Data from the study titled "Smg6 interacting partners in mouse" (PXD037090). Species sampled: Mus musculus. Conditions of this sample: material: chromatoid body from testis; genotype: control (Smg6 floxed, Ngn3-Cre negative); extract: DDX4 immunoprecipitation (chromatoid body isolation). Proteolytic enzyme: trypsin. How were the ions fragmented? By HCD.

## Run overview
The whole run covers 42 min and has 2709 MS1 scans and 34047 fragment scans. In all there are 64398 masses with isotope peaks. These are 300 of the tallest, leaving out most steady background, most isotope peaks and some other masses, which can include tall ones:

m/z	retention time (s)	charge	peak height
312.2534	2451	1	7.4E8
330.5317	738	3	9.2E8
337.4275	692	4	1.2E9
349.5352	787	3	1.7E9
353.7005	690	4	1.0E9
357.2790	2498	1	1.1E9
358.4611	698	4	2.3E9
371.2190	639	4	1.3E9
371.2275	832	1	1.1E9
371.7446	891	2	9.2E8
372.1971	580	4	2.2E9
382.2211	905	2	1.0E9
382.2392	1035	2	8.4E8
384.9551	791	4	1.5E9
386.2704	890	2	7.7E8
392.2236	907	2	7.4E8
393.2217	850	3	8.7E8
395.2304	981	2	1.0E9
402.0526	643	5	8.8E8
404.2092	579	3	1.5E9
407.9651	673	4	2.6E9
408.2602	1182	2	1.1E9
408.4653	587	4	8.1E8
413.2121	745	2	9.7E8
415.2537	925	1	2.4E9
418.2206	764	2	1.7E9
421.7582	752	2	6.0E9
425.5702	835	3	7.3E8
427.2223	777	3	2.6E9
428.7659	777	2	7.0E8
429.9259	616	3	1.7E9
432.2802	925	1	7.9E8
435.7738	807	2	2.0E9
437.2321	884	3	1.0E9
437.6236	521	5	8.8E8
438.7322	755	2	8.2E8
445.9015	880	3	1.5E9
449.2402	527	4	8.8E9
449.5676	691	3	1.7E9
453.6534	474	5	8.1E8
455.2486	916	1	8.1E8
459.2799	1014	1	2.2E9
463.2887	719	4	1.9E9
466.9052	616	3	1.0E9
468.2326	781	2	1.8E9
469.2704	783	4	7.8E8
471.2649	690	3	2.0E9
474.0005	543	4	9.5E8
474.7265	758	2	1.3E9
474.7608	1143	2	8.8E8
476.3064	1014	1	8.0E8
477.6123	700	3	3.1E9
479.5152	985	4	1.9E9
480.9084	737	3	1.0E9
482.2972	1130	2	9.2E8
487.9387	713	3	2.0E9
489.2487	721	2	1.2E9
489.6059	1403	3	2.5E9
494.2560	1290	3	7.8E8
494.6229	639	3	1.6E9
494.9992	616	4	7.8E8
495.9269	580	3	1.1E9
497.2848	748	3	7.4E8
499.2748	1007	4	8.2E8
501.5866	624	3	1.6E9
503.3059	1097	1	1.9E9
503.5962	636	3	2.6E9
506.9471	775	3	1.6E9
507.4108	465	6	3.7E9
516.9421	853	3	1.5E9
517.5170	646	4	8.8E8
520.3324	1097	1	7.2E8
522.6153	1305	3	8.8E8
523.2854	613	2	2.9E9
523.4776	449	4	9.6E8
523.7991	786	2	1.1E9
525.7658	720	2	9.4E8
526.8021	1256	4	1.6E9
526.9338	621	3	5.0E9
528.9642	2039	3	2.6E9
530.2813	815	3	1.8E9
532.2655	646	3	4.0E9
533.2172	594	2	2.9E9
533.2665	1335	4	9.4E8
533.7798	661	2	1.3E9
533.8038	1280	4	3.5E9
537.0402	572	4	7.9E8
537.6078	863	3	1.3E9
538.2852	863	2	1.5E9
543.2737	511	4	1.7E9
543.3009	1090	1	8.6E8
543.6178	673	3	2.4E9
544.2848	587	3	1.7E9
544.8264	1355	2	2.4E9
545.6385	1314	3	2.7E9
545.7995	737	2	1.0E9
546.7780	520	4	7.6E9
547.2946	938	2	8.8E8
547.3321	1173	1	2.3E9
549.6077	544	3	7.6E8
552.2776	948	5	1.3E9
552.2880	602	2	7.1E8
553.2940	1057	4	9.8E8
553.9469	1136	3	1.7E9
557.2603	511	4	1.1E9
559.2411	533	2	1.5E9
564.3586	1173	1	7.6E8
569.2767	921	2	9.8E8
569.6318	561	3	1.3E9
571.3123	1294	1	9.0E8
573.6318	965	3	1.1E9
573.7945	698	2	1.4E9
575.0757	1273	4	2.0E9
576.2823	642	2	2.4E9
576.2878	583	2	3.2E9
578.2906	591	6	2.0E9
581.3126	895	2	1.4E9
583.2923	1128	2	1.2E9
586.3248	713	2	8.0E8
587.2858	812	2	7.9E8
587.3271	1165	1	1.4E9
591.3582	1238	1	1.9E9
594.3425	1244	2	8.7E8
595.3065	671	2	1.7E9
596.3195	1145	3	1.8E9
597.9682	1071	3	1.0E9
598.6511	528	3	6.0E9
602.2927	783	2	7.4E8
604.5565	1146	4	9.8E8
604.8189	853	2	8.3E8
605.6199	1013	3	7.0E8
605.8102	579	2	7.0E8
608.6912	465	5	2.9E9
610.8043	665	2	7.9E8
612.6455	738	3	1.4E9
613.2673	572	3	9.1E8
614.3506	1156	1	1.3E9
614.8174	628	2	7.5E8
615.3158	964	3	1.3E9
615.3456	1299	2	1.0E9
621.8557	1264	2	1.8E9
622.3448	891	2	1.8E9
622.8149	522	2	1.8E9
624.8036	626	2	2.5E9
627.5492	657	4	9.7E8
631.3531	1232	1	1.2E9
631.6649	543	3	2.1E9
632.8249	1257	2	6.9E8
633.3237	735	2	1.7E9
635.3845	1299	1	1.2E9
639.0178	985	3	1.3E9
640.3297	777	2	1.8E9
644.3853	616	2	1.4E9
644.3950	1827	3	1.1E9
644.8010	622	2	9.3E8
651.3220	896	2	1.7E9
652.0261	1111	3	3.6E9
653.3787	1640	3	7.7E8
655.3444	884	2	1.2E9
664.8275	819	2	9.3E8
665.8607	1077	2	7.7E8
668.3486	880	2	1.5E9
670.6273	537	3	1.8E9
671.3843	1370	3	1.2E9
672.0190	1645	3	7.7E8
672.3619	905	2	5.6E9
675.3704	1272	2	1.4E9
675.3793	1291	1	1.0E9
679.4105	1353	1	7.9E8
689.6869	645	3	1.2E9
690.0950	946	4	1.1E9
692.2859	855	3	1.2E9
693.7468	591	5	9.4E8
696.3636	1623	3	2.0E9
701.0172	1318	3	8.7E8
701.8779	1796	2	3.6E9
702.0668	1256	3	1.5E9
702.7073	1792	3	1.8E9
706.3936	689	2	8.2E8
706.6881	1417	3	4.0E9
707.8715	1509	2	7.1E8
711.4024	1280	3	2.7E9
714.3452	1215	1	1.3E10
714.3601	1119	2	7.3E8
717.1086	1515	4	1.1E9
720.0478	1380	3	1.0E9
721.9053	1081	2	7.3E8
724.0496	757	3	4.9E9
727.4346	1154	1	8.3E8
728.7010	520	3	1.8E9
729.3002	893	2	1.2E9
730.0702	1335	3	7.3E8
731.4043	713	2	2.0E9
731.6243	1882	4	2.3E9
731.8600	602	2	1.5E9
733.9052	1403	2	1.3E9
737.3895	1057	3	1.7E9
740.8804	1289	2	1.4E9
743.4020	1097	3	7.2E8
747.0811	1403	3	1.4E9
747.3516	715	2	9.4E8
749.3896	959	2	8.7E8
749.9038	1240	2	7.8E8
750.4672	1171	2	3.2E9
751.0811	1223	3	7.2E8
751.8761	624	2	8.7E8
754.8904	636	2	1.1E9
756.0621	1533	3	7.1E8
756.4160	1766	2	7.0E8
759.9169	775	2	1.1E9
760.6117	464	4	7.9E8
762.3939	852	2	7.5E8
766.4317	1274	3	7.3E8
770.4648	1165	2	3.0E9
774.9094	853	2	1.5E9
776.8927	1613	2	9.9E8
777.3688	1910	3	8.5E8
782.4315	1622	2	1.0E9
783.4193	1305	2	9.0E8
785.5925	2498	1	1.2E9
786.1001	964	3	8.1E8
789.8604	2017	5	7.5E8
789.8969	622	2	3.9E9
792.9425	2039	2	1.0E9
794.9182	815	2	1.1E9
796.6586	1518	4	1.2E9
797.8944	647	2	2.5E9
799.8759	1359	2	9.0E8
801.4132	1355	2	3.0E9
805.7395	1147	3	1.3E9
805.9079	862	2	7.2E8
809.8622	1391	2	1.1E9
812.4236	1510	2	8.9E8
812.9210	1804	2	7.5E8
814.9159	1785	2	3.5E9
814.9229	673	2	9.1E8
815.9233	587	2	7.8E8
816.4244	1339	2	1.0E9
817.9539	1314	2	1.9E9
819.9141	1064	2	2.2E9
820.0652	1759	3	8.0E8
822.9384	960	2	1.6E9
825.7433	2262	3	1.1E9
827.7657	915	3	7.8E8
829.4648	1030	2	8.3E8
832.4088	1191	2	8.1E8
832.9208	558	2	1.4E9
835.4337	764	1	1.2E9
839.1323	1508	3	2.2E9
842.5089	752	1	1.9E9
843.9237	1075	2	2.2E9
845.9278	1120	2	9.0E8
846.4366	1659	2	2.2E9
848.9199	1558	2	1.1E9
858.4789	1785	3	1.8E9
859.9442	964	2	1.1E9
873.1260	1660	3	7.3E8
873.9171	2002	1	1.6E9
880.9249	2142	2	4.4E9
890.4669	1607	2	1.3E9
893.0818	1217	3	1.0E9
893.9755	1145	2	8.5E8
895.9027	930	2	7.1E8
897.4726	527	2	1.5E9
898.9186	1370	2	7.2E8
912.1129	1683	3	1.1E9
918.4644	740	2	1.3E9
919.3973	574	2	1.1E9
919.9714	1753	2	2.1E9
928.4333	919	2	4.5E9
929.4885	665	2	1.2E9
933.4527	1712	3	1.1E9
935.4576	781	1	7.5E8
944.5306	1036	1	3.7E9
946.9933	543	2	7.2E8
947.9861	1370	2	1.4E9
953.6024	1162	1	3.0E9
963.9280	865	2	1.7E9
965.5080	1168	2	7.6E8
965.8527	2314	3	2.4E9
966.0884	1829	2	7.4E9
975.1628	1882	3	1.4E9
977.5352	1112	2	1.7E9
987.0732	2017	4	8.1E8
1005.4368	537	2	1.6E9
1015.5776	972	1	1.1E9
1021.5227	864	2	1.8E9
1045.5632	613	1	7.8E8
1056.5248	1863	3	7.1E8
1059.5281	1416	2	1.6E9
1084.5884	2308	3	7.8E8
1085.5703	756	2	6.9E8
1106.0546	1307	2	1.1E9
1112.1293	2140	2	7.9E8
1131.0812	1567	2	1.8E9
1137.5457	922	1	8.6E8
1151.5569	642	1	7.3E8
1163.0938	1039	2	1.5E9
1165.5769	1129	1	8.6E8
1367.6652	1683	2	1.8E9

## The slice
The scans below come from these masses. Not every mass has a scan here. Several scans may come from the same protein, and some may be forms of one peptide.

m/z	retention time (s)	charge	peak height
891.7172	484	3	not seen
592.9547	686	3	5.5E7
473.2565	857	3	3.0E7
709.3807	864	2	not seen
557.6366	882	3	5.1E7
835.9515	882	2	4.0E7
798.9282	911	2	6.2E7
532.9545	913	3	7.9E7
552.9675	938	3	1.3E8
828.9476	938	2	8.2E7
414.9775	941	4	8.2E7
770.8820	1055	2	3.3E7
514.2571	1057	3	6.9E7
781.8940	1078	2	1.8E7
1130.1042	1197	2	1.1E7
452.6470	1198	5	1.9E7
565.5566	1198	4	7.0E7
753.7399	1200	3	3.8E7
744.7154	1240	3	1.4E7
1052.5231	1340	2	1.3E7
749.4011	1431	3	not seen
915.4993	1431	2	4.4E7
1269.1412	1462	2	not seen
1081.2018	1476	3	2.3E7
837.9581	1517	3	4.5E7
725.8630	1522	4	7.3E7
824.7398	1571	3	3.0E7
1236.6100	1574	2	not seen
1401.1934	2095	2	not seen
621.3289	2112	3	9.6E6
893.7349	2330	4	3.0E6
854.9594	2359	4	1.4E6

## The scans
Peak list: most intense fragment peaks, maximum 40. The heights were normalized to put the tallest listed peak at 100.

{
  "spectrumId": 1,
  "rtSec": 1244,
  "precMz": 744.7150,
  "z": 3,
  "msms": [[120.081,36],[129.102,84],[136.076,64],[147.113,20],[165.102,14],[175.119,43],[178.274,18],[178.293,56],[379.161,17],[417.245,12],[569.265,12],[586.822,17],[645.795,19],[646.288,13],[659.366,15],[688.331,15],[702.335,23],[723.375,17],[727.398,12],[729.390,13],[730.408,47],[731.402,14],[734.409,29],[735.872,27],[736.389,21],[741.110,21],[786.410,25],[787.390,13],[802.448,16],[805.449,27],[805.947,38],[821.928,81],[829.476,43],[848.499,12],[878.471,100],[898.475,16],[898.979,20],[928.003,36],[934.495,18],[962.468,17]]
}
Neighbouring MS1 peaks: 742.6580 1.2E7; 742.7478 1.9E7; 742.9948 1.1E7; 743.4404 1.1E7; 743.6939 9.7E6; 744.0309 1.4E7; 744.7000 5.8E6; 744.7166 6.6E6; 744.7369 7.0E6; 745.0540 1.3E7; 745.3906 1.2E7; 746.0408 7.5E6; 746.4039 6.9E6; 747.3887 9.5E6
Sequences that fit:
  KSTDHPKYSDMIVAAIQAEK, probability 0.90
Ions assigned: 129.102 y(1)-H2O, 136.076 immonium Y, 147.113 y(1), 569.265 b(5), 645.795 b(11)^2, 659.366 y(6), 702.335 b(12)^2, 730.408 y(7), 787.390 b(14)^2, 829.476 y(8)

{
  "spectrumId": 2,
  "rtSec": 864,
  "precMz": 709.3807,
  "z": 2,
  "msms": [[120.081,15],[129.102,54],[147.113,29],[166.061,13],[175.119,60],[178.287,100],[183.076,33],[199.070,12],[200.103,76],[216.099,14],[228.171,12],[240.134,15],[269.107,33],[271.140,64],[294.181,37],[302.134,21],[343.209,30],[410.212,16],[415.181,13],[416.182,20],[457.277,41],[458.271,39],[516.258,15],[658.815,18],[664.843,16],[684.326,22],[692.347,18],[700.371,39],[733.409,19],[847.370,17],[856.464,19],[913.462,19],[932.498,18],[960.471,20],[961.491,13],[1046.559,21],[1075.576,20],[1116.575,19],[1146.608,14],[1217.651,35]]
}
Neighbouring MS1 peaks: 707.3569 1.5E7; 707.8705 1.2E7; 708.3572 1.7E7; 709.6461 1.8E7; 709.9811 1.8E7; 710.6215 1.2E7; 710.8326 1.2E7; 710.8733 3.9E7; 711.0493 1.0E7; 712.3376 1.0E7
Sequences that fit:
  SQRAELQFPVSR, probability 0.90
Ions assigned: 120.081 immonium F, 175.119 y(1), 199.070 b(2)-NH3, 216.099 b(2), 343.209 y(3)-H2O, 458.271 y(4), 700.371 precursor-H2O^2, 733.409 y(6), 932.498 a(8), 960.471 b(8), 1046.559 y(9)

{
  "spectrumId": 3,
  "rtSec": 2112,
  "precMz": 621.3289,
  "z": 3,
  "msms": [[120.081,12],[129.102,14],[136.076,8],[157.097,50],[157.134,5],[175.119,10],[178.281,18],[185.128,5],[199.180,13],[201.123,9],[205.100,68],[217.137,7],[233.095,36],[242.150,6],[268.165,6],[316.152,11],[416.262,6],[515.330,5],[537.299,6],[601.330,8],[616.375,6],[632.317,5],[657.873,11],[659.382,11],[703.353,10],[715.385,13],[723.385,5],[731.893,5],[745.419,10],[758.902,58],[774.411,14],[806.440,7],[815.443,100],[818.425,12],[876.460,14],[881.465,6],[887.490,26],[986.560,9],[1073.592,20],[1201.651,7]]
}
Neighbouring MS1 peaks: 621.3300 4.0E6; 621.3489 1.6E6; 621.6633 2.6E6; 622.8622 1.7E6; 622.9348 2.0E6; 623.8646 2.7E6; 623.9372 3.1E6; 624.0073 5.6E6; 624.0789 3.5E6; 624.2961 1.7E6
Sequences that fit:
  TMLSDLQSVLDDLQKR, probability 0.99
Ions assigned: 175.119 y(1), 201.123 internal LS, 205.100 a(2), 233.095 b(2), 242.150 internal LQ, 316.152 internal LSD, 537.299 y(9)^2, 601.330 y(10)^2, 657.873 y(11)^2, 659.382 y(5), 715.385 y(12)^2, 758.902 y(13)^2, 774.411 y(6), 806.440 y(14)-H2O^2, 815.443 y(14)^2, 887.490 y(7), 986.560 y(8), 1073.592 y(9), 1201.651 y(10)

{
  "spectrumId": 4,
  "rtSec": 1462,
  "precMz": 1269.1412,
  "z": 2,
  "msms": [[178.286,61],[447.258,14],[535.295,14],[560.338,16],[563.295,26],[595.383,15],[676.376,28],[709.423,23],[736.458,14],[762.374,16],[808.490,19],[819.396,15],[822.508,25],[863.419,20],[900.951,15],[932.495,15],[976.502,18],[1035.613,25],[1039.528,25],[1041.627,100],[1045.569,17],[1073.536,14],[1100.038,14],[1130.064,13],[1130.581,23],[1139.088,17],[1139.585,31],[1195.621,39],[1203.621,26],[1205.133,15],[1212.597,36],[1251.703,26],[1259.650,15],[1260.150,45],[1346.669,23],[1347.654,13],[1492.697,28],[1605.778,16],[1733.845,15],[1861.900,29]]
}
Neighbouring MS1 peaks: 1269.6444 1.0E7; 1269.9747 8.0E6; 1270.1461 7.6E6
Sequences that fit:
  IPQSHIQQIC[Carbamidomethyl]ENILTSGENLSR, probability 0.99
Ions assigned: 535.295 a(5), 563.295 b(5), 676.376 b(6), 762.374 y(7), 863.419 y(8), 932.495 b(8), 976.502 y(9), 1045.569 b(9), 1100.038 y(19)^2, 1130.064 b(20)-NH3^2, 1203.621 y(11), 1212.597 y(21)^2, 1260.150 precursor-H2O^2, 1492.697 y(13), 1605.778 y(14), 1733.845 y(15), 1861.900 y(16)

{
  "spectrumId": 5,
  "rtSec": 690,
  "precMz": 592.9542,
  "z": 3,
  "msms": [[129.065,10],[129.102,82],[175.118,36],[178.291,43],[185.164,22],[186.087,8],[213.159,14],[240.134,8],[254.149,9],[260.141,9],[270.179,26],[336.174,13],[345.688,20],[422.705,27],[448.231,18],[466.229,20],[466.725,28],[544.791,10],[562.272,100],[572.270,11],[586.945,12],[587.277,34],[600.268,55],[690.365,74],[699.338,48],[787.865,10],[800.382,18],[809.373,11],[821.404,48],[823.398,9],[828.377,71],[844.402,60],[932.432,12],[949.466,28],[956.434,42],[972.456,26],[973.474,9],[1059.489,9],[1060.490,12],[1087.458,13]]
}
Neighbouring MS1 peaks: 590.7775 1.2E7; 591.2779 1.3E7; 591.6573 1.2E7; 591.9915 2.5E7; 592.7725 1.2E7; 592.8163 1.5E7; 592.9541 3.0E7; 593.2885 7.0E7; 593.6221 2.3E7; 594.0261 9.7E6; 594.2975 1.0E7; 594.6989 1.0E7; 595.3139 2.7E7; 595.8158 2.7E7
Sequences that fit:
  GQREEVEQMKNC[Carbamidomethyl]LR, probability 0.99
Ions assigned: 175.118 y(1), 186.087 b(2), 260.141 internal MK, 345.688 y(5)^2, 448.231 y(3), 466.725 y(7)-NH3^2, 562.272 y(4), 586.945 precursor-H2O^3, 587.277 precursor-NH3^3, 600.268 b(5), 690.365 y(5), 699.338 b(6), 787.865 y(12)-NH3^2, 800.382 a(7), 821.404 y(6), 828.377 b(7), 932.432 y(7)-NH3, 949.466 y(7), 956.434 b(8), 1060.490 y(8)-H2O

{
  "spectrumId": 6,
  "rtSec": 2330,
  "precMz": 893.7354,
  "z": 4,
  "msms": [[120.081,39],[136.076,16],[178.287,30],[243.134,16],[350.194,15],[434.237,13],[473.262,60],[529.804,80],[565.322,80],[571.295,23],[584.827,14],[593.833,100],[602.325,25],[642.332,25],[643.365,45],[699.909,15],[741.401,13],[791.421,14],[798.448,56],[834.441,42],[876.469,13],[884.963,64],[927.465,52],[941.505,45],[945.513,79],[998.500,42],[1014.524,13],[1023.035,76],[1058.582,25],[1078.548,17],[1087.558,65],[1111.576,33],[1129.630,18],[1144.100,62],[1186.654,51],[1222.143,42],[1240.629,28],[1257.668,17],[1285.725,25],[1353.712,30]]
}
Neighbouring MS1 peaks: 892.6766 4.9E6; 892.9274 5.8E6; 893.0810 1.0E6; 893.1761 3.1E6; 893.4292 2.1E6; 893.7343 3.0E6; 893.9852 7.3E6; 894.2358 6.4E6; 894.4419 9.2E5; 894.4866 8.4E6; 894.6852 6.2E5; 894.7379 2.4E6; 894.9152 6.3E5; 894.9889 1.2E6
Sequences that fit:
  RLSSSAPVFLAGVLEYLTSNILELAGEVAHTTGR, probability 0.99
Ions assigned: 120.081 immonium F, 136.076 immonium Y, 243.134 internal LE, 350.194 b(7)^2, 434.237 y(4), 473.262 b(9)^2, 529.804 b(10)^2, 565.322 b(11)^2, 571.295 y(5), 584.827 b(12)-H2O^2, 593.833 b(12)^2, 602.325 b(6), 642.332 y(6), 643.365 b(13)^2, 699.909 b(14)^2, 741.401 y(7), 798.448 b(8), 834.441 y(16)^2, 876.469 y(25)^3, 884.963 y(17)^2, 927.465 y(9), 941.505 y(18)^2, 945.513 b(9), 998.500 y(10), 1014.524 y(19)-NH3^2, 1023.035 y(19)^2, 1078.548 y(20)-H2O^2, 1087.558 y(20)^2, 1111.576 y(11), 1129.630 b(11), 1144.100 y(21)^2, 1186.654 b(12), 1222.143 y(23)^2, 1240.629 y(12), 1257.668 y(24)^2, 1285.725 b(13), 1353.712 y(13)

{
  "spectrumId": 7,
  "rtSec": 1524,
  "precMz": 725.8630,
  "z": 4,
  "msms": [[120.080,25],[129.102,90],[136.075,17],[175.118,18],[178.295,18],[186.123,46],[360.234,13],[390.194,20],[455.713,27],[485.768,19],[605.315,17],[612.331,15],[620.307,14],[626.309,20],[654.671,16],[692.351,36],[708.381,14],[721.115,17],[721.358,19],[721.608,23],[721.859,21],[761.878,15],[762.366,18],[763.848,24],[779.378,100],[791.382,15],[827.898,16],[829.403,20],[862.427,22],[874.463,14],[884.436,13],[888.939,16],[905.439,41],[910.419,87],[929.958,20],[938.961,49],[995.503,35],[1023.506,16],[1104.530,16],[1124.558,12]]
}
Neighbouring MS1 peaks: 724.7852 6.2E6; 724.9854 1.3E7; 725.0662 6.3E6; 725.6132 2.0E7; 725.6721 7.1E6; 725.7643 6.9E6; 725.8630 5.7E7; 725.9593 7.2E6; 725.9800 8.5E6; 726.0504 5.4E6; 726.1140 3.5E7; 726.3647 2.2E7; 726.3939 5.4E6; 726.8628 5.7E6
Sequences that fit: no confident match

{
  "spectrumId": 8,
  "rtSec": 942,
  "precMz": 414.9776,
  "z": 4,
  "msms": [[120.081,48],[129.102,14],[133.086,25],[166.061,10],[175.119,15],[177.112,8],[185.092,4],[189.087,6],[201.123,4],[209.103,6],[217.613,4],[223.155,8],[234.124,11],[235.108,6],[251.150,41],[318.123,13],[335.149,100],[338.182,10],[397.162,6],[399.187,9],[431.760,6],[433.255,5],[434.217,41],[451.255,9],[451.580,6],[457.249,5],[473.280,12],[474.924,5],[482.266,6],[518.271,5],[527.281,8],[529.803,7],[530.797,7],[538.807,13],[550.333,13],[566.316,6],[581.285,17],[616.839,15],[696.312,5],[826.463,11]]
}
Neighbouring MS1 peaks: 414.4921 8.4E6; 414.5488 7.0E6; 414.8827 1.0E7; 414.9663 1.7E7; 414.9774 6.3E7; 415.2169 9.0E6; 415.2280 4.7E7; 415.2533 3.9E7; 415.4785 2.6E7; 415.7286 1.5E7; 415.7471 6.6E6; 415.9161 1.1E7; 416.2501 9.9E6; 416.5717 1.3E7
Sequences that fit:
  LHSLVKPSVDFVC[Carbamidomethyl]R, probability 0.99
Ions assigned: 120.081 immonium F, 175.119 y(1), 185.092 internal PS, 201.123 internal SL, 217.613 y(3)^2, 223.155 a(2), 251.150 b(2), 318.123 y(2)-NH3, 335.149 y(2), 338.182 b(3), 399.187 internal PSVD, 431.760 b(8)^2, 433.255 b(4)-H2O, 434.217 y(3), 529.803 b(10)-H2O^2, 538.807 b(10)^2, 550.333 b(5), 581.285 y(4), 696.312 y(5)

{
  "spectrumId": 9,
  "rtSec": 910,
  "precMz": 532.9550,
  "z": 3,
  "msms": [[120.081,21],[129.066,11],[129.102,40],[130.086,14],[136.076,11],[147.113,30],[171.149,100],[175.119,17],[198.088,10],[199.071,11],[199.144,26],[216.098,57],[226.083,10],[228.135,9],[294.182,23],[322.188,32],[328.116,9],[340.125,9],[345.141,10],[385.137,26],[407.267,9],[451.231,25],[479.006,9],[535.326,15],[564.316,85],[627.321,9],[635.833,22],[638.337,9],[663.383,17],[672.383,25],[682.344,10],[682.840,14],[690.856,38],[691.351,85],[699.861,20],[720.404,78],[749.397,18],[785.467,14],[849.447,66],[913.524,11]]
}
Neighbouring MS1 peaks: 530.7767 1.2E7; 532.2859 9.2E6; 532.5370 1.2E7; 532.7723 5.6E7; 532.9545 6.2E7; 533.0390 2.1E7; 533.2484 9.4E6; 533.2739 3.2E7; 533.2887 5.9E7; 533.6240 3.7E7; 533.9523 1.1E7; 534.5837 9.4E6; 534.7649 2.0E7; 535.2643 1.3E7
Sequences that fit:
  VVQNNEQLHQLFK, probability 0.99
Ions assigned: 120.081 immonium F, 129.102 y(1)-H2O, 130.086 y(1)-NH3, 147.113 y(1), 171.149 a(2), 199.144 b(2), 228.135 internal VQ, 294.182 y(2), 407.267 y(3), 535.326 y(4), 627.321 y(10)-NH3^2, 635.833 y(10)^2, 672.383 y(5), 690.856 y(11)-H2O^2, 691.351 y(11)-NH3^2, 699.861 y(11)^2, 749.397 y(12)^2, 785.467 y(6), 913.524 y(7)

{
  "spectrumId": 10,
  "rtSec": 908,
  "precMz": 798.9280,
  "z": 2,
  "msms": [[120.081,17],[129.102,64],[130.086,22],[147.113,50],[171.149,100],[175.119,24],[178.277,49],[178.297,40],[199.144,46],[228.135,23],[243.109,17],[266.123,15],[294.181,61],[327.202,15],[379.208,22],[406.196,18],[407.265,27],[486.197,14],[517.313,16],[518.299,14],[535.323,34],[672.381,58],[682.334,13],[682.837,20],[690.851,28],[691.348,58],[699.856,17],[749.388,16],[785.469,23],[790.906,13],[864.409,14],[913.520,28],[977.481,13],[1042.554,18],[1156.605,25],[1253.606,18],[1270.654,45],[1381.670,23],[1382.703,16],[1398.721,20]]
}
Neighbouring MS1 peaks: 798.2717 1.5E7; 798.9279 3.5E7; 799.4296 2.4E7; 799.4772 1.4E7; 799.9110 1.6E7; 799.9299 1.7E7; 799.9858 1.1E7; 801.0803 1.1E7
Same neutral mass as scan 9, at another charge and at about the same time. Recurring here: scan 9's y(2), y(3), y(4), y(5), y(6), y(7), y(11)^2 and y(12)^2.
Sequences that fit:
  VVQNNEQLHQLFK, probability 0.99
Ions assigned: 120.081 immonium F, 129.102 y(1)-H2O, 130.086 y(1)-NH3, 147.113 y(1), 171.149 a(2), 199.144 b(2), 228.135 internal VQ, 243.109 internal QN, 266.123 internal HQ, 294.181 y(2), 327.202 b(3), 379.208 internal QLH, 407.265 y(3), 486.197 internal QNNE, 517.313 y(4)-H2O, 518.299 y(4)-NH3, 535.323 y(4), 672.381 y(5), 690.851 y(11)-H2O^2, 691.348 y(11)-NH3^2, 699.856 y(11)^2, 749.388 y(12)^2, 785.469 y(6), 913.520 y(7), 1156.605 y(9), 1270.654 y(10), 1381.670 y(11)-NH3, 1398.721 y(11)

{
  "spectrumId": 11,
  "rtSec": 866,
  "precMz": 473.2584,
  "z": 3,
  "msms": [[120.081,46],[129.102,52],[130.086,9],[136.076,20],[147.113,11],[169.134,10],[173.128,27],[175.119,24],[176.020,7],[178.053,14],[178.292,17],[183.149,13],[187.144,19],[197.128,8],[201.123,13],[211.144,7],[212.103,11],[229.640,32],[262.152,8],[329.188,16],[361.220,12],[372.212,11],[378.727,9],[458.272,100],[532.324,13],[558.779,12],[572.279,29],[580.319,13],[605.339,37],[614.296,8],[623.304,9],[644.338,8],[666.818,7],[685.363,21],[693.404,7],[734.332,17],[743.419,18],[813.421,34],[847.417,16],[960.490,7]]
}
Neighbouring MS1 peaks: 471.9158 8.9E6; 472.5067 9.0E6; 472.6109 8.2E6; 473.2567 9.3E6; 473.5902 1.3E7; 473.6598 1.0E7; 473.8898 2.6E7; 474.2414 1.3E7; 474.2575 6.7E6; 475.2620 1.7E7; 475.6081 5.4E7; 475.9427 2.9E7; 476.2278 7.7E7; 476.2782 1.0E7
Same neutral mass as scan 2, in a different charge state and at about the same time. The peaks in common include that scan's b(8), y(1) and y(4).
Sequences that fit:
  SQRAELQFPVSR, probability 0.99
Ions assigned: 120.081 immonium F, 169.134 internal PV-CO, 175.119 y(1), 197.128 internal PV, 229.640 y(4)^2, 262.152 y(2), 361.220 y(3), 458.272 y(4), 572.279 b(5), 605.339 y(5), 685.363 b(6), 813.421 b(7), 960.490 b(8)

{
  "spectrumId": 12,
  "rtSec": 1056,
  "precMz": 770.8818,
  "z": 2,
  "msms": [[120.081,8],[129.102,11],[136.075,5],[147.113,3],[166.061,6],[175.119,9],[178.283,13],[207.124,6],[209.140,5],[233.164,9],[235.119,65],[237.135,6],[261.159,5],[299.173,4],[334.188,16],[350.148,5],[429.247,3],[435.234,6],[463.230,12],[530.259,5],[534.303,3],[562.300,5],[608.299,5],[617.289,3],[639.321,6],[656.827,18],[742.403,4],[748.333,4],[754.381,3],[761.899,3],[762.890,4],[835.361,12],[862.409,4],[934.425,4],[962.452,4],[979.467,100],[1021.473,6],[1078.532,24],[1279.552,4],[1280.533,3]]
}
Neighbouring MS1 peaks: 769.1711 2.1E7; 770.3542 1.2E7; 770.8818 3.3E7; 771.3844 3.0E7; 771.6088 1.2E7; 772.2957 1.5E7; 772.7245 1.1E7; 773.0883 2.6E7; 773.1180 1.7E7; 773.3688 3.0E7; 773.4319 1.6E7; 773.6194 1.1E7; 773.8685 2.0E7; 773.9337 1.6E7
Sequences that fit:
  IDPHVPNEMLYGR, probability 0.99
Ions assigned: 136.075 immonium Y, 175.119 y(1), 207.124 internal PH-CO, 209.140 internal HV-CO, 235.119 internal PH, 237.135 internal HV, 334.188 internal PHV, 350.148 internal DPH, 435.234 a(4), 463.230 b(4), 534.303 a(5), 562.300 b(5), 608.299 y(10)^2, 639.321 y(5), 656.827 y(11)^2, 979.467 y(8), 1078.532 y(9)
Probably co-isolated: FLEESVSMSPEER (2+), giving 261.159 b(2), 530.259 y(4), 617.289 y(5), 748.333 y(6), 835.361 y(7), 934.425 y(8), 1279.552 y(11)

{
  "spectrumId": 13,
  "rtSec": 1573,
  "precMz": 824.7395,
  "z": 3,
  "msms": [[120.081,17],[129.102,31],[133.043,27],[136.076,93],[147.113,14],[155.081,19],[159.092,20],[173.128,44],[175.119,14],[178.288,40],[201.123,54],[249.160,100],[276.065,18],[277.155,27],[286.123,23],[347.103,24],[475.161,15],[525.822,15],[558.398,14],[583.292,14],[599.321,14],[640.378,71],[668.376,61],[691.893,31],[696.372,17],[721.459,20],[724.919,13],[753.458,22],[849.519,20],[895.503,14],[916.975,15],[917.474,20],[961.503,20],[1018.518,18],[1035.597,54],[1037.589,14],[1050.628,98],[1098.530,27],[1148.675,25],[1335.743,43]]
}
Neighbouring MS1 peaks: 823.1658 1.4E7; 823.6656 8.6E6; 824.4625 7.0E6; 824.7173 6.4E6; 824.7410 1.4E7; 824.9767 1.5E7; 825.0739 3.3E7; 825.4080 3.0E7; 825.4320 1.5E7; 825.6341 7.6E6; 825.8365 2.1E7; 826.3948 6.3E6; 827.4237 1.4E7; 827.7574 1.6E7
Sequences that fit:
  YLC[Carbamidomethyl]DAQQC[Carbamidomethyl]ADVIWQYGLLKK, probability 0.90
Ions assigned: 129.102 y(1)-H2O, 133.043 immonium C(cam), 136.076 immonium Y, 147.113 y(1), 159.092 immonium W, 249.160 a(2), 277.155 b(2), 347.103 internal C[Carbamidomethyl]DA, 475.161 internal C[Carbamidomethyl]DAQ, 558.398 y(5), 721.459 y(6), 849.519 y(7), 916.975 y(15)-NH3^2, 917.474 y(15)-NH3^2+i, 1018.518 y(17)^2, 1035.597 y(8), 1098.530 y(18)^2, 1148.675 y(9)

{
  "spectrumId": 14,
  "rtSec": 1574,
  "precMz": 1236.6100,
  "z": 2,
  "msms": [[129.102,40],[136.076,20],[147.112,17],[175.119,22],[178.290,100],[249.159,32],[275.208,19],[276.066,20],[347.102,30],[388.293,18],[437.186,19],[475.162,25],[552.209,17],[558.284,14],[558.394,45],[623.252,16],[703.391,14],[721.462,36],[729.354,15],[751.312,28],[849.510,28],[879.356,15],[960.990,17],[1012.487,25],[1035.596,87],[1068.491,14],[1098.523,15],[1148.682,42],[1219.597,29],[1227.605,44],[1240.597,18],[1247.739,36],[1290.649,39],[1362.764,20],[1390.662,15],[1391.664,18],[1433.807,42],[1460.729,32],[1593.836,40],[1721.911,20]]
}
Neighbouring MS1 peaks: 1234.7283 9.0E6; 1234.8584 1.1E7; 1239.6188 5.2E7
Same neutral mass as scan 13, in a different charge state and at about the same time. The peaks in common include scan 13's y(1), y(5), y(6), y(7), y(8), y(9) and y(18)^2.
Sequences that fit:
  YLC[Carbamidomethyl]DAQQC[Carbamidomethyl]ADVIWQYGLLKK, probability 0.99
Ions assigned: 129.102 y(1)-H2O, 136.076 immonium Y, 147.112 y(1), 249.159 a(2), 275.208 y(2), 276.066 internal C[Carbamidomethyl]D, 347.102 internal C[Carbamidomethyl]DA, 388.293 y(3), 437.186 b(3), 475.162 internal C[Carbamidomethyl]DAQ, 552.209 b(4), 558.394 y(5), 623.252 b(5), 721.462 y(6), 751.312 b(6), 849.510 y(7), 879.356 b(7), 960.990 y(16)^2, 1035.596 y(8), 1098.523 y(18)^2, 1148.682 y(9), 1227.605 precursor-H2O^2, 1247.739 y(10), 1362.764 y(11), 1433.807 y(12), 1593.836 y(13), 1721.911 y(14)

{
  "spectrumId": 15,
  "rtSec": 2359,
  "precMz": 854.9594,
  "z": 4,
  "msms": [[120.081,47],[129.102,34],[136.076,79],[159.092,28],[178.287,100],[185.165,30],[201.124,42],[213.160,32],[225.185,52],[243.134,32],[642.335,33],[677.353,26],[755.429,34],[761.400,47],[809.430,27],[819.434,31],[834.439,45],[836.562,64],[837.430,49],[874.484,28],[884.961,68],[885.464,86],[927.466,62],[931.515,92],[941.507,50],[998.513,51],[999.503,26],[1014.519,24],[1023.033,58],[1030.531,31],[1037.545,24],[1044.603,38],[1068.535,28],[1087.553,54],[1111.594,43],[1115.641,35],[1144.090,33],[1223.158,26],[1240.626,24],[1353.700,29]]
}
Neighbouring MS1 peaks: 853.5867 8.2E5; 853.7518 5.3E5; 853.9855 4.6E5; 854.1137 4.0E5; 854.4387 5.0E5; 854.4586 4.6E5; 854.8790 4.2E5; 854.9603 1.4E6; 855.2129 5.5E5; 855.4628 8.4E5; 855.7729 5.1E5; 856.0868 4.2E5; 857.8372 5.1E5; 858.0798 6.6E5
Sequences that fit:
  LSSSAPVFLAGVLEYLTSNILELAGEVAHTTGR with an M+1 precursor, probability 0.90
Ions assigned: 120.081 immonium F, 136.076 immonium Y, 185.165 internal VL-CO, 201.124 b(2), 213.160 internal VL, 243.134 internal LE, 642.335 b(7), 677.353 y(13)^2, 834.439 y(16)^2, 884.961 y(17)^2, 885.464 y(17)^2+i, 927.466 y(9), 941.507 y(18)^2, 998.513 y(10), 1014.519 y(19)-NH3^2, 1023.033 y(19)^2, 1087.553 y(20)^2, 1111.594 y(11), 1144.090 y(21)^2, 1240.626 y(12), 1353.700 y(13)

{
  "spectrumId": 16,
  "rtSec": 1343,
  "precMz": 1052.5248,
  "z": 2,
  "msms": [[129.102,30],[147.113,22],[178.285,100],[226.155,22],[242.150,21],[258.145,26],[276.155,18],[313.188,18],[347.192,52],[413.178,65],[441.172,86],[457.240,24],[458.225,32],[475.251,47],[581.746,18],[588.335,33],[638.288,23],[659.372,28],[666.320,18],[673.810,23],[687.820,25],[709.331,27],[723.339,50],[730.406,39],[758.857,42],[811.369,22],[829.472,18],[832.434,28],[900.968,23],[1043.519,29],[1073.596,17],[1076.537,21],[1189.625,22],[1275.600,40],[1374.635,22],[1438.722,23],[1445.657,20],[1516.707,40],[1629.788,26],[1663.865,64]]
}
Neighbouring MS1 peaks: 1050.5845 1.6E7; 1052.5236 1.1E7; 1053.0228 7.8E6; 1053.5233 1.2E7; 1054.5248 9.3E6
Relative to scan 1, this peptide measures about 128.09 Da lighter. Shared peaks include that scan's y(1), y(6), y(7) and y(8). Moved by the same mass, divided by the ion's charge: that scan's b(5) to 441.172 (b(4) here), b(11)^2 to 581.746 (b(10)^2 here), b(12)^2 to 638.288 (b(11)^2 here), b(14)^2 to 723.339 (b(13)^2 here).
Sequences that fit:
  STDHPKYSDMIVAAIQAEK, probability 0.99
Ions assigned: 129.102 y(1)-H2O, 147.113 y(1), 226.155 internal PK, 242.150 internal IQ, 258.145 y(2)-H2O, 276.155 y(2), 313.188 internal AIQ, 347.192 y(3), 413.178 a(4), 441.172 b(4), 457.240 y(4)-H2O, 458.225 y(4)-NH3, 475.251 y(4), 581.746 b(10)^2, 588.335 y(5), 638.288 b(11)^2, 659.372 y(6), 666.320 b(6), 687.820 b(12)^2, 723.339 b(13)^2, 730.406 y(7), 758.857 b(14)^2, 811.369 b(7)-H2O, 829.472 y(8), 832.434 y(15)^2, 900.968 y(16)^2, 1043.519 precursor-H2O^2, 1073.596 y(10), 1374.635 b(12), 1438.722 y(13), 1516.707 b(14), 1629.788 b(15), 1663.865 y(15)

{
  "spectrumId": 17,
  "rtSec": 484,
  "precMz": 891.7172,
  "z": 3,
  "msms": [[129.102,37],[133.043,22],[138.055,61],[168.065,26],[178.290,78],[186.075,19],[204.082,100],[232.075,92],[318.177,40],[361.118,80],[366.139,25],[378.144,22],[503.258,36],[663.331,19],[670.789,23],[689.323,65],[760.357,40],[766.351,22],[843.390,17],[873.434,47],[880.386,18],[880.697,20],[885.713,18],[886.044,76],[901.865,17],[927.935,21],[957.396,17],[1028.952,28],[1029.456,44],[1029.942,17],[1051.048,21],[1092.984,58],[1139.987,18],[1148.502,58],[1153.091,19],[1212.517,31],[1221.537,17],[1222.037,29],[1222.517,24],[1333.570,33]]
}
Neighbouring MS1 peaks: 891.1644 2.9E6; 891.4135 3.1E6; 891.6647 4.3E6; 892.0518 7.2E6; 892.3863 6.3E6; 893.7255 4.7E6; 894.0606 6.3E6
Sequences that fit:
  C[Carbamidomethyl]AEQGASDKQHQGQC[Carbamidomethyl]DLAGEGQGGGK, probability 0.99
Ions assigned: 129.102 y(1)-H2O, 133.043 a(1), 204.082 a(2), 232.075 b(2), 318.177 y(4), 361.118 b(3), 503.258 y(6), 670.789 b(12)^2, 689.323 y(8), 760.357 y(9), 873.434 y(10), 885.713 precursor-H2O^3, 886.044 precursor-NH3^3, 927.935 y(18)^2, 957.396 b(17)^2, 1028.952 y(20)^2, 1029.456 y(20)^2+i, 1092.984 y(22)^2, 1148.502 y(12), 1212.517 b(11), 1221.537 y(24)^2, 1222.037 y(24)^2+i, 1333.570 y(14)

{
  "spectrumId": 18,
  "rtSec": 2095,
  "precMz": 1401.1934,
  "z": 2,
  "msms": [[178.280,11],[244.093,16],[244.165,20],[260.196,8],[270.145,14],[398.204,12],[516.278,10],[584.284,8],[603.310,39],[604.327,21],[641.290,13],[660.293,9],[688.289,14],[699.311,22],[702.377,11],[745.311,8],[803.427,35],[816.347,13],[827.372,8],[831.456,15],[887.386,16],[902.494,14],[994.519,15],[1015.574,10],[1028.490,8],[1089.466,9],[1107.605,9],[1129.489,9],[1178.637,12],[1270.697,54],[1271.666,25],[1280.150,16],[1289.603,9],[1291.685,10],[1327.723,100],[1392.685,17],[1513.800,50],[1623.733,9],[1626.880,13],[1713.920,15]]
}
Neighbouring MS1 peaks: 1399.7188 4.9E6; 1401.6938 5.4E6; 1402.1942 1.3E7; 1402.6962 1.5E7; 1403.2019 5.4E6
Sequences that fit:
  GYGLC[Carbamidomethyl]HGAAGNAYAFLALYNLTQDLK, probability 0.90
Ions assigned: 260.196 y(2), 604.327 y(5), 660.293 a(6), 688.289 b(6), 745.311 b(7), 816.347 b(8), 831.456 y(7), 887.386 b(9), 994.519 y(8), 1107.605 y(9), 1129.489 b(12), 1178.637 y(10), 1392.685 precursor-NH3^2, 1623.733 b(16)

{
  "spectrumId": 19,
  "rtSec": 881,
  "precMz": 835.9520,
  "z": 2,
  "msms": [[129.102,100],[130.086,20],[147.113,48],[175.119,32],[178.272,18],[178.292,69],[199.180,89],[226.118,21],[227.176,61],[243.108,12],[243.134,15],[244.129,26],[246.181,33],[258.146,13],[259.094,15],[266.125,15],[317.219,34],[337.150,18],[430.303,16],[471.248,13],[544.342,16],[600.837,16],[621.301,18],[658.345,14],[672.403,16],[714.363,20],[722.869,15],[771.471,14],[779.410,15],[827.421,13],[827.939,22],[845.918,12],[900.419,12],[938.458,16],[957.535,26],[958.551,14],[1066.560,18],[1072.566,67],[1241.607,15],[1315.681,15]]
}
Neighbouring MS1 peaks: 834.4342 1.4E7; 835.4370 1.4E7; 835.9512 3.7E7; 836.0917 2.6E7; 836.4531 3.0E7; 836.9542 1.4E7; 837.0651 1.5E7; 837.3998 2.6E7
Sequences that fit:
  LLEDRSGEVQNLAVK, probability 0.90
Ions assigned: 129.102 y(1)-H2O, 130.086 y(1)-NH3, 147.113 y(1), 199.180 a(2), 227.176 b(2), 243.108 internal QN, 243.134 internal LE, 246.181 y(2), 317.219 y(3), 430.303 y(4), 471.248 b(4), 544.342 y(5), 600.837 y(11)^2, 621.301 b(11)^2, 658.345 y(12)^2, 672.403 y(6), 714.363 y(13)-NH3^2, 722.869 y(13)^2, 771.471 y(7), 779.410 y(14)^2, 957.535 y(9), 1241.607 b(11), 1315.681 y(12)

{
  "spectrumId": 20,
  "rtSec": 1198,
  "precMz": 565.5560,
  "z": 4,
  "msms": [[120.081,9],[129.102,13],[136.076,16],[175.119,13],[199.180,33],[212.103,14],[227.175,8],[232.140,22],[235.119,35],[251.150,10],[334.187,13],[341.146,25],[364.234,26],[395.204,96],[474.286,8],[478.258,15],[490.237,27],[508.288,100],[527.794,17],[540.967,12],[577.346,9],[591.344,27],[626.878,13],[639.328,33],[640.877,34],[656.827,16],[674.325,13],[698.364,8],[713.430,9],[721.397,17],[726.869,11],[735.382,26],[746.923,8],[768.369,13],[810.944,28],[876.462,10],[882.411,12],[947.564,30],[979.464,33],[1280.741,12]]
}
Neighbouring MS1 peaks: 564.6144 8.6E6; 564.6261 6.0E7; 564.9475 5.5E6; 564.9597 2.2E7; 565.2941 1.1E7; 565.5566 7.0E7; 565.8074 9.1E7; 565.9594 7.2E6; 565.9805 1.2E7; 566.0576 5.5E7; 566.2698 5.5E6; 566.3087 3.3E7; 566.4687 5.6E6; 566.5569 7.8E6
Compared with scan 12, the neutral mass is about 718.45 Da heavier. The peaks in common include that scan's y(1), y(5), y(8) and y(11)^2. Moved by the same mass: scan 12's b(5) to 1280.741 (b(11) here).
Sequences that fit:
  LIHLNKIDPHVPNEMLYGR, probability 0.99
Ions assigned: 136.076 immonium Y, 175.119 y(1), 199.180 a(2), 212.103 internal PN, 227.175 b(2), 232.140 y(2), 235.119 internal PH, 251.150 internal IH, 334.187 internal PHV, 341.146 internal PNE, 364.234 b(3), 395.204 y(3), 474.286 b(8)^2, 490.237 y(8)^2, 508.288 y(4), 540.967 b(14)^3, 591.344 b(10)^2, 639.328 y(5), 640.877 b(11)^2, 656.827 y(11)^2, 674.325 internal PHVPNE, 768.369 y(6), 810.944 b(14)^2, 876.462 b(15)^2, 882.411 y(7), 947.564 b(8), 979.464 y(8), 1280.741 b(11)

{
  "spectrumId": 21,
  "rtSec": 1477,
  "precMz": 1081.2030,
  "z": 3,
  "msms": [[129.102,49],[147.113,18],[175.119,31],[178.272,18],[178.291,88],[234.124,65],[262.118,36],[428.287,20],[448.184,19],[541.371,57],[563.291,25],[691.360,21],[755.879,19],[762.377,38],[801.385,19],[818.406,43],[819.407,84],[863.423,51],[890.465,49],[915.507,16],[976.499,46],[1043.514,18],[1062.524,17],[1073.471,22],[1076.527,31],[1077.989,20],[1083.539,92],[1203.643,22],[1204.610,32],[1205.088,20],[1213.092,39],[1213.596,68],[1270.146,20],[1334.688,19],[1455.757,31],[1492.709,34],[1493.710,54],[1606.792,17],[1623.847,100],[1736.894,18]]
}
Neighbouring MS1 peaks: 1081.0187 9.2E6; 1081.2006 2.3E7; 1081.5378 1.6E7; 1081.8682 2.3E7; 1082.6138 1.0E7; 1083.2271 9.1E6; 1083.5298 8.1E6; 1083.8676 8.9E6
Compared with scan 4, this peptide measures about 704.32 Da heavier. Shared peaks include scan 4's y(7), y(8), y(9), y(11) and y(13).
Sequences that fit:
  NFGEEKIPQSHIQQIC[Carbamidomethyl]ENILTSGENLSR, probability 0.90
Ions assigned: 175.119 y(1), 234.124 a(2), 262.118 b(2), 448.184 b(4), 563.291 internal PQSHI, 762.377 y(7), 801.385 b(7)-NH3, 818.406 b(7), 863.423 y(8), 976.499 y(9), 1043.514 b(9), 1203.643 y(11), 1492.709 y(13), 1493.710 y(13)+i

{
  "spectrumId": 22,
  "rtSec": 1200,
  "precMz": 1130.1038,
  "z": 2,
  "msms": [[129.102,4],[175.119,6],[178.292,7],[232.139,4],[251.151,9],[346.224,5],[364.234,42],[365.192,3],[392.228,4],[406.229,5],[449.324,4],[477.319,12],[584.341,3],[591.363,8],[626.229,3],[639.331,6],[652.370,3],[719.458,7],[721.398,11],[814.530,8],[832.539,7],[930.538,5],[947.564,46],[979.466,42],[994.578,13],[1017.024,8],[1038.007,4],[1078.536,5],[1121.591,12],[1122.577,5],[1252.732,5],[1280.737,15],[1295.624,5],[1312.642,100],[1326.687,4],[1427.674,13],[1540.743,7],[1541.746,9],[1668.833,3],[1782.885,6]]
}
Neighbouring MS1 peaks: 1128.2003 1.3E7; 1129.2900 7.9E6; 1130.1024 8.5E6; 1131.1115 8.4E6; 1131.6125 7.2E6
The same neutral mass as scan 20, in a different charge state and at about the same time. The peaks in common include scan 20's b(3), b(8), b(11), y(1), y(2), y(5) and y(8).
Sequences that fit:
  LIHLNKIDPHVPNEMLYGR, probability 0.99
Ions assigned: 175.119 y(1), 232.139 y(2), 251.151 internal IH, 346.224 b(3)-H2O, 364.234 b(3), 365.192 internal HLN, 449.324 a(4), 477.319 b(4), 591.363 b(5), 639.331 y(5), 719.458 b(6), 814.530 b(7)-H2O, 832.539 b(7), 930.538 b(8)-NH3, 947.564 b(8), 979.466 y(8), 1017.024 y(17)^2, 1078.536 y(9), 1121.591 precursor-NH3^2, 1280.737 b(11), 1295.624 y(11)-NH3, 1312.642 y(11), 1427.674 y(12), 1540.743 y(13), 1541.746 y(13)+i, 1668.833 y(14), 1782.885 y(15)

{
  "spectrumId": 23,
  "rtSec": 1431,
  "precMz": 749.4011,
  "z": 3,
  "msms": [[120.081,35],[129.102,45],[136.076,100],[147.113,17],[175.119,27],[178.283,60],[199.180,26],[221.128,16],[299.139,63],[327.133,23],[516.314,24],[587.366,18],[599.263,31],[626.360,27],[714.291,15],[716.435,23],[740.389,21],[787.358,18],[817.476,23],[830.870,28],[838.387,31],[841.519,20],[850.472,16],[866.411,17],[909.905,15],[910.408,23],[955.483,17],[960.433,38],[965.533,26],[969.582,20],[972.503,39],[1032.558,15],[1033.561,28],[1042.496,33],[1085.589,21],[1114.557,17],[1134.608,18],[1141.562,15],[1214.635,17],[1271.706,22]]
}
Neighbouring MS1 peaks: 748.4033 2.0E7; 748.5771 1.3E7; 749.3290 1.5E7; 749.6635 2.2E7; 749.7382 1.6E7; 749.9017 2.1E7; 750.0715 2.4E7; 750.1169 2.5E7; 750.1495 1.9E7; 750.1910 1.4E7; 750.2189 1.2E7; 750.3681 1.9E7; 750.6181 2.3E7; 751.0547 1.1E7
Sequences that fit:
  FGIIRPGC[Carbamidomethyl]ALENTTSILQQK, probability 0.90
Ions assigned: 120.081 immonium F, 129.102 y(1)-H2O, 147.113 y(1), 516.314 y(4), 587.366 b(5), 716.435 y(6), 817.476 y(7), 955.483 b(9)-NH3, 972.503 b(9), 1032.558 y(9), 1085.589 b(10), 1214.635 b(11)
Probably co-isolated: YYTSASGDEMVSLKDYC[Carbamidomethyl]TR (3+), giving 175.119 y(1), 327.133 b(2), 599.263 y(4), 714.291 y(5), 1042.496 y(8), 1141.562 y(9)

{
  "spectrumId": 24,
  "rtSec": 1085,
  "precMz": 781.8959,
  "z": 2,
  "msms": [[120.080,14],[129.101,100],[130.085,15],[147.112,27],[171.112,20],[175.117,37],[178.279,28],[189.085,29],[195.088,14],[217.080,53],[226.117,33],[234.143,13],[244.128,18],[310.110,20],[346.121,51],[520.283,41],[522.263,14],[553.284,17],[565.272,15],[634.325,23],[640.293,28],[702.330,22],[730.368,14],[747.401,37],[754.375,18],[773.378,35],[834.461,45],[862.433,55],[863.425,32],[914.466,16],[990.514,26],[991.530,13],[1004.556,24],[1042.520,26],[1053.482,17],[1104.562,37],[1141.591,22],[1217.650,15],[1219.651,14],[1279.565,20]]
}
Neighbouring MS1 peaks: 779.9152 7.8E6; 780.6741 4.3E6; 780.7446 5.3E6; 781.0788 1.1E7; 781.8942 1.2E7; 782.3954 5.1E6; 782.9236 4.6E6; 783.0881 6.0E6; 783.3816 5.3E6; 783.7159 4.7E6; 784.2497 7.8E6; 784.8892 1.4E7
Sequences that fit:
  SEELNKDLNPFTR, probability 0.99
Ions assigned: 120.080 immonium F, 175.117 y(1), 189.085 a(2), 217.080 b(2), 244.128 internal KD, 346.121 b(3), 520.283 y(4), 634.325 y(5), 747.401 y(6), 773.378 precursor-NH3^2, 862.433 y(7), 1104.562 y(9), 1217.650 y(10)

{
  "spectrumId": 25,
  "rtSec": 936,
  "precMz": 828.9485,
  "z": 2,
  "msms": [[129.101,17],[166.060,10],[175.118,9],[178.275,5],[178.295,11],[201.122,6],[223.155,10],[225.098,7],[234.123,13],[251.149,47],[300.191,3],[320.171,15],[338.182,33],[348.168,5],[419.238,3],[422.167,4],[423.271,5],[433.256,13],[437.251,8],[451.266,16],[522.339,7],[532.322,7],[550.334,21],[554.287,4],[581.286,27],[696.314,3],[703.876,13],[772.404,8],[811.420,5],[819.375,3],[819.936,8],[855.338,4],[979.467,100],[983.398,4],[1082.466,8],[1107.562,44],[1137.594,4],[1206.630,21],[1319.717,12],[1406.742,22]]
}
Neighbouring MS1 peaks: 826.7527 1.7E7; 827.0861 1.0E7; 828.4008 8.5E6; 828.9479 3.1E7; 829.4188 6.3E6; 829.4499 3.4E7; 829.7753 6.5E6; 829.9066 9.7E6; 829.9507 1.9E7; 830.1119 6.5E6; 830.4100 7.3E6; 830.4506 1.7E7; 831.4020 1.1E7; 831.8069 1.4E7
The same neutral mass as scan 8, at another charge and at about the same time. Recurring here: scan 8's b(2), b(3), b(5), y(1), y(4) and y(5).
Sequences that fit:
  LHSLVKPSVDFVC[Carbamidomethyl]R, probability 0.99
Ions assigned: 175.118 y(1), 201.122 internal SL, 223.155 a(2), 225.098 internal HS, 251.149 b(2), 300.191 internal SLV, 320.171 b(3)-H2O, 338.182 b(3), 423.271 a(4), 433.256 b(4)-H2O, 437.251 internal HSLV, 451.266 b(4), 522.339 a(5), 532.322 b(5)-H2O, 550.334 b(5), 554.287 y(9)^2, 581.286 y(4), 696.314 y(5), 703.876 y(12)^2, 772.404 y(13)^2, 819.936 precursor-H2O^2, 979.467 y(8), 1107.562 y(9), 1206.630 y(10), 1319.717 y(11), 1406.742 y(12)

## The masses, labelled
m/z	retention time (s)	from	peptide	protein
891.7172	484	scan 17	C[Carbamidomethyl]AEQGASDKQHQGQC[Carbamidomethyl]DLAGEGQGGGK	Efl1
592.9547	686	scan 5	GQREEVEQMKNC[Carbamidomethyl]LR	Hspbp1
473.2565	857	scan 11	SQRAELQFPVSR	H2ab1
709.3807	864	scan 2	SQRAELQFPVSR	H2ab1
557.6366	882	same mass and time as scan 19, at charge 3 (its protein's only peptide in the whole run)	LLEDRSGEVQNLAVK	Cand2 (rests on one peptide)
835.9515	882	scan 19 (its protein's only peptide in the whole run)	LLEDRSGEVQNLAVK	Cand2 (rests on one peptide)
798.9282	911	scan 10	VVQNNEQLHQLFK	H2ab1
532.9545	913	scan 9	VVQNNEQLHQLFK	H2ab1
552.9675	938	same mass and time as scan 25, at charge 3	LHSLVKPSVDFVC[Carbamidomethyl]R	Lancl1
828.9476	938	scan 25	LHSLVKPSVDFVC[Carbamidomethyl]R	Lancl1
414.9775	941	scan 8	LHSLVKPSVDFVC[Carbamidomethyl]R	Lancl1
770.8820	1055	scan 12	IDPHVPNEMLYGR	Lancl1
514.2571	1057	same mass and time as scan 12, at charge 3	IDPHVPNEMLYGR	Lancl1
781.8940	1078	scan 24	SEELNKDLNPFTR	Yrdc
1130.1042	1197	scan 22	LIHLNKIDPHVPNEMLYGR	Lancl1
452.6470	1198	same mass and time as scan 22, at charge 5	LIHLNKIDPHVPNEMLYGR	Lancl1
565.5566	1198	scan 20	LIHLNKIDPHVPNEMLYGR	Lancl1
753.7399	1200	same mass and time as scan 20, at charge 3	LIHLNKIDPHVPNEMLYGR	Lancl1
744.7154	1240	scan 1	KSTDHPKYSDMIVAAIQAEK	H1-0
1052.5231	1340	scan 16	STDHPKYSDMIVAAIQAEK	H1-0
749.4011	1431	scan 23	FGIIRPGC[Carbamidomethyl]ALENTTSILQQK	Yrdc
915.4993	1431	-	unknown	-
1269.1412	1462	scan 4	IPQSHIQQIC[Carbamidomethyl]ENILTSGENLSR	Lancl1
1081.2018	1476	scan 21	NFGEEKIPQSHIQQIC[Carbamidomethyl]ENILTSGENLSR	Lancl1
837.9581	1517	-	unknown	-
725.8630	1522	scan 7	unknown	-
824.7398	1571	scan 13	YLC[Carbamidomethyl]DAQQC[Carbamidomethyl]ADVIWQYGLLKK	Lancl1
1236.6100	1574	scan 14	YLC[Carbamidomethyl]DAQQC[Carbamidomethyl]ADVIWQYGLLKK	Lancl1
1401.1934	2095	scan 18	GYGLC[Carbamidomethyl]HGAAGNAYAFLALYNLTQDLK	Lancl1
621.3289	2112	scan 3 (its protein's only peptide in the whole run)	TMLSDLQSVLDDLQKR	Dnah6 (rests on one peptide)
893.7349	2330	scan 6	RLSSSAPVFLAGVLEYLTSNILELAGEVAHTTGR	H2ab1
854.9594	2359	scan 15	LSSSAPVFLAGVLEYLTSNILELAGEVAHTTGR with an M+1 precursor	H2ab1

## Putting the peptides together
- Scans 1 and 16: 2 peptides of Histone H1.0 (H1-0, P10922). These scans cover residues 21-40 of its 194 residues.
- Scans 2, 6, 9, 10, 11 and 15: 4 peptides of Histone H2A-Bbd type 1 (H2ab1, Q9CQ70). These scans cover residues 16-27, 40-73 and 84-96 of its 111 residues.
- Scans 4, 8, 12, 13, 14, 18, 20, 21, 22 and 25: 7 peptides of Glutathione S-transferase LANCL1 (Lancl1, O89112). These scans cover residues 137-155, 168-195, 240-253 and 298-343 of its 399 residues.
- Scans 23 and 24: 2 peptides of Threonylcarbamoyl-AMP synthase (Yrdc, Q3U5F4). These scans cover residues 157-169 and 250-269 of its 280 residues.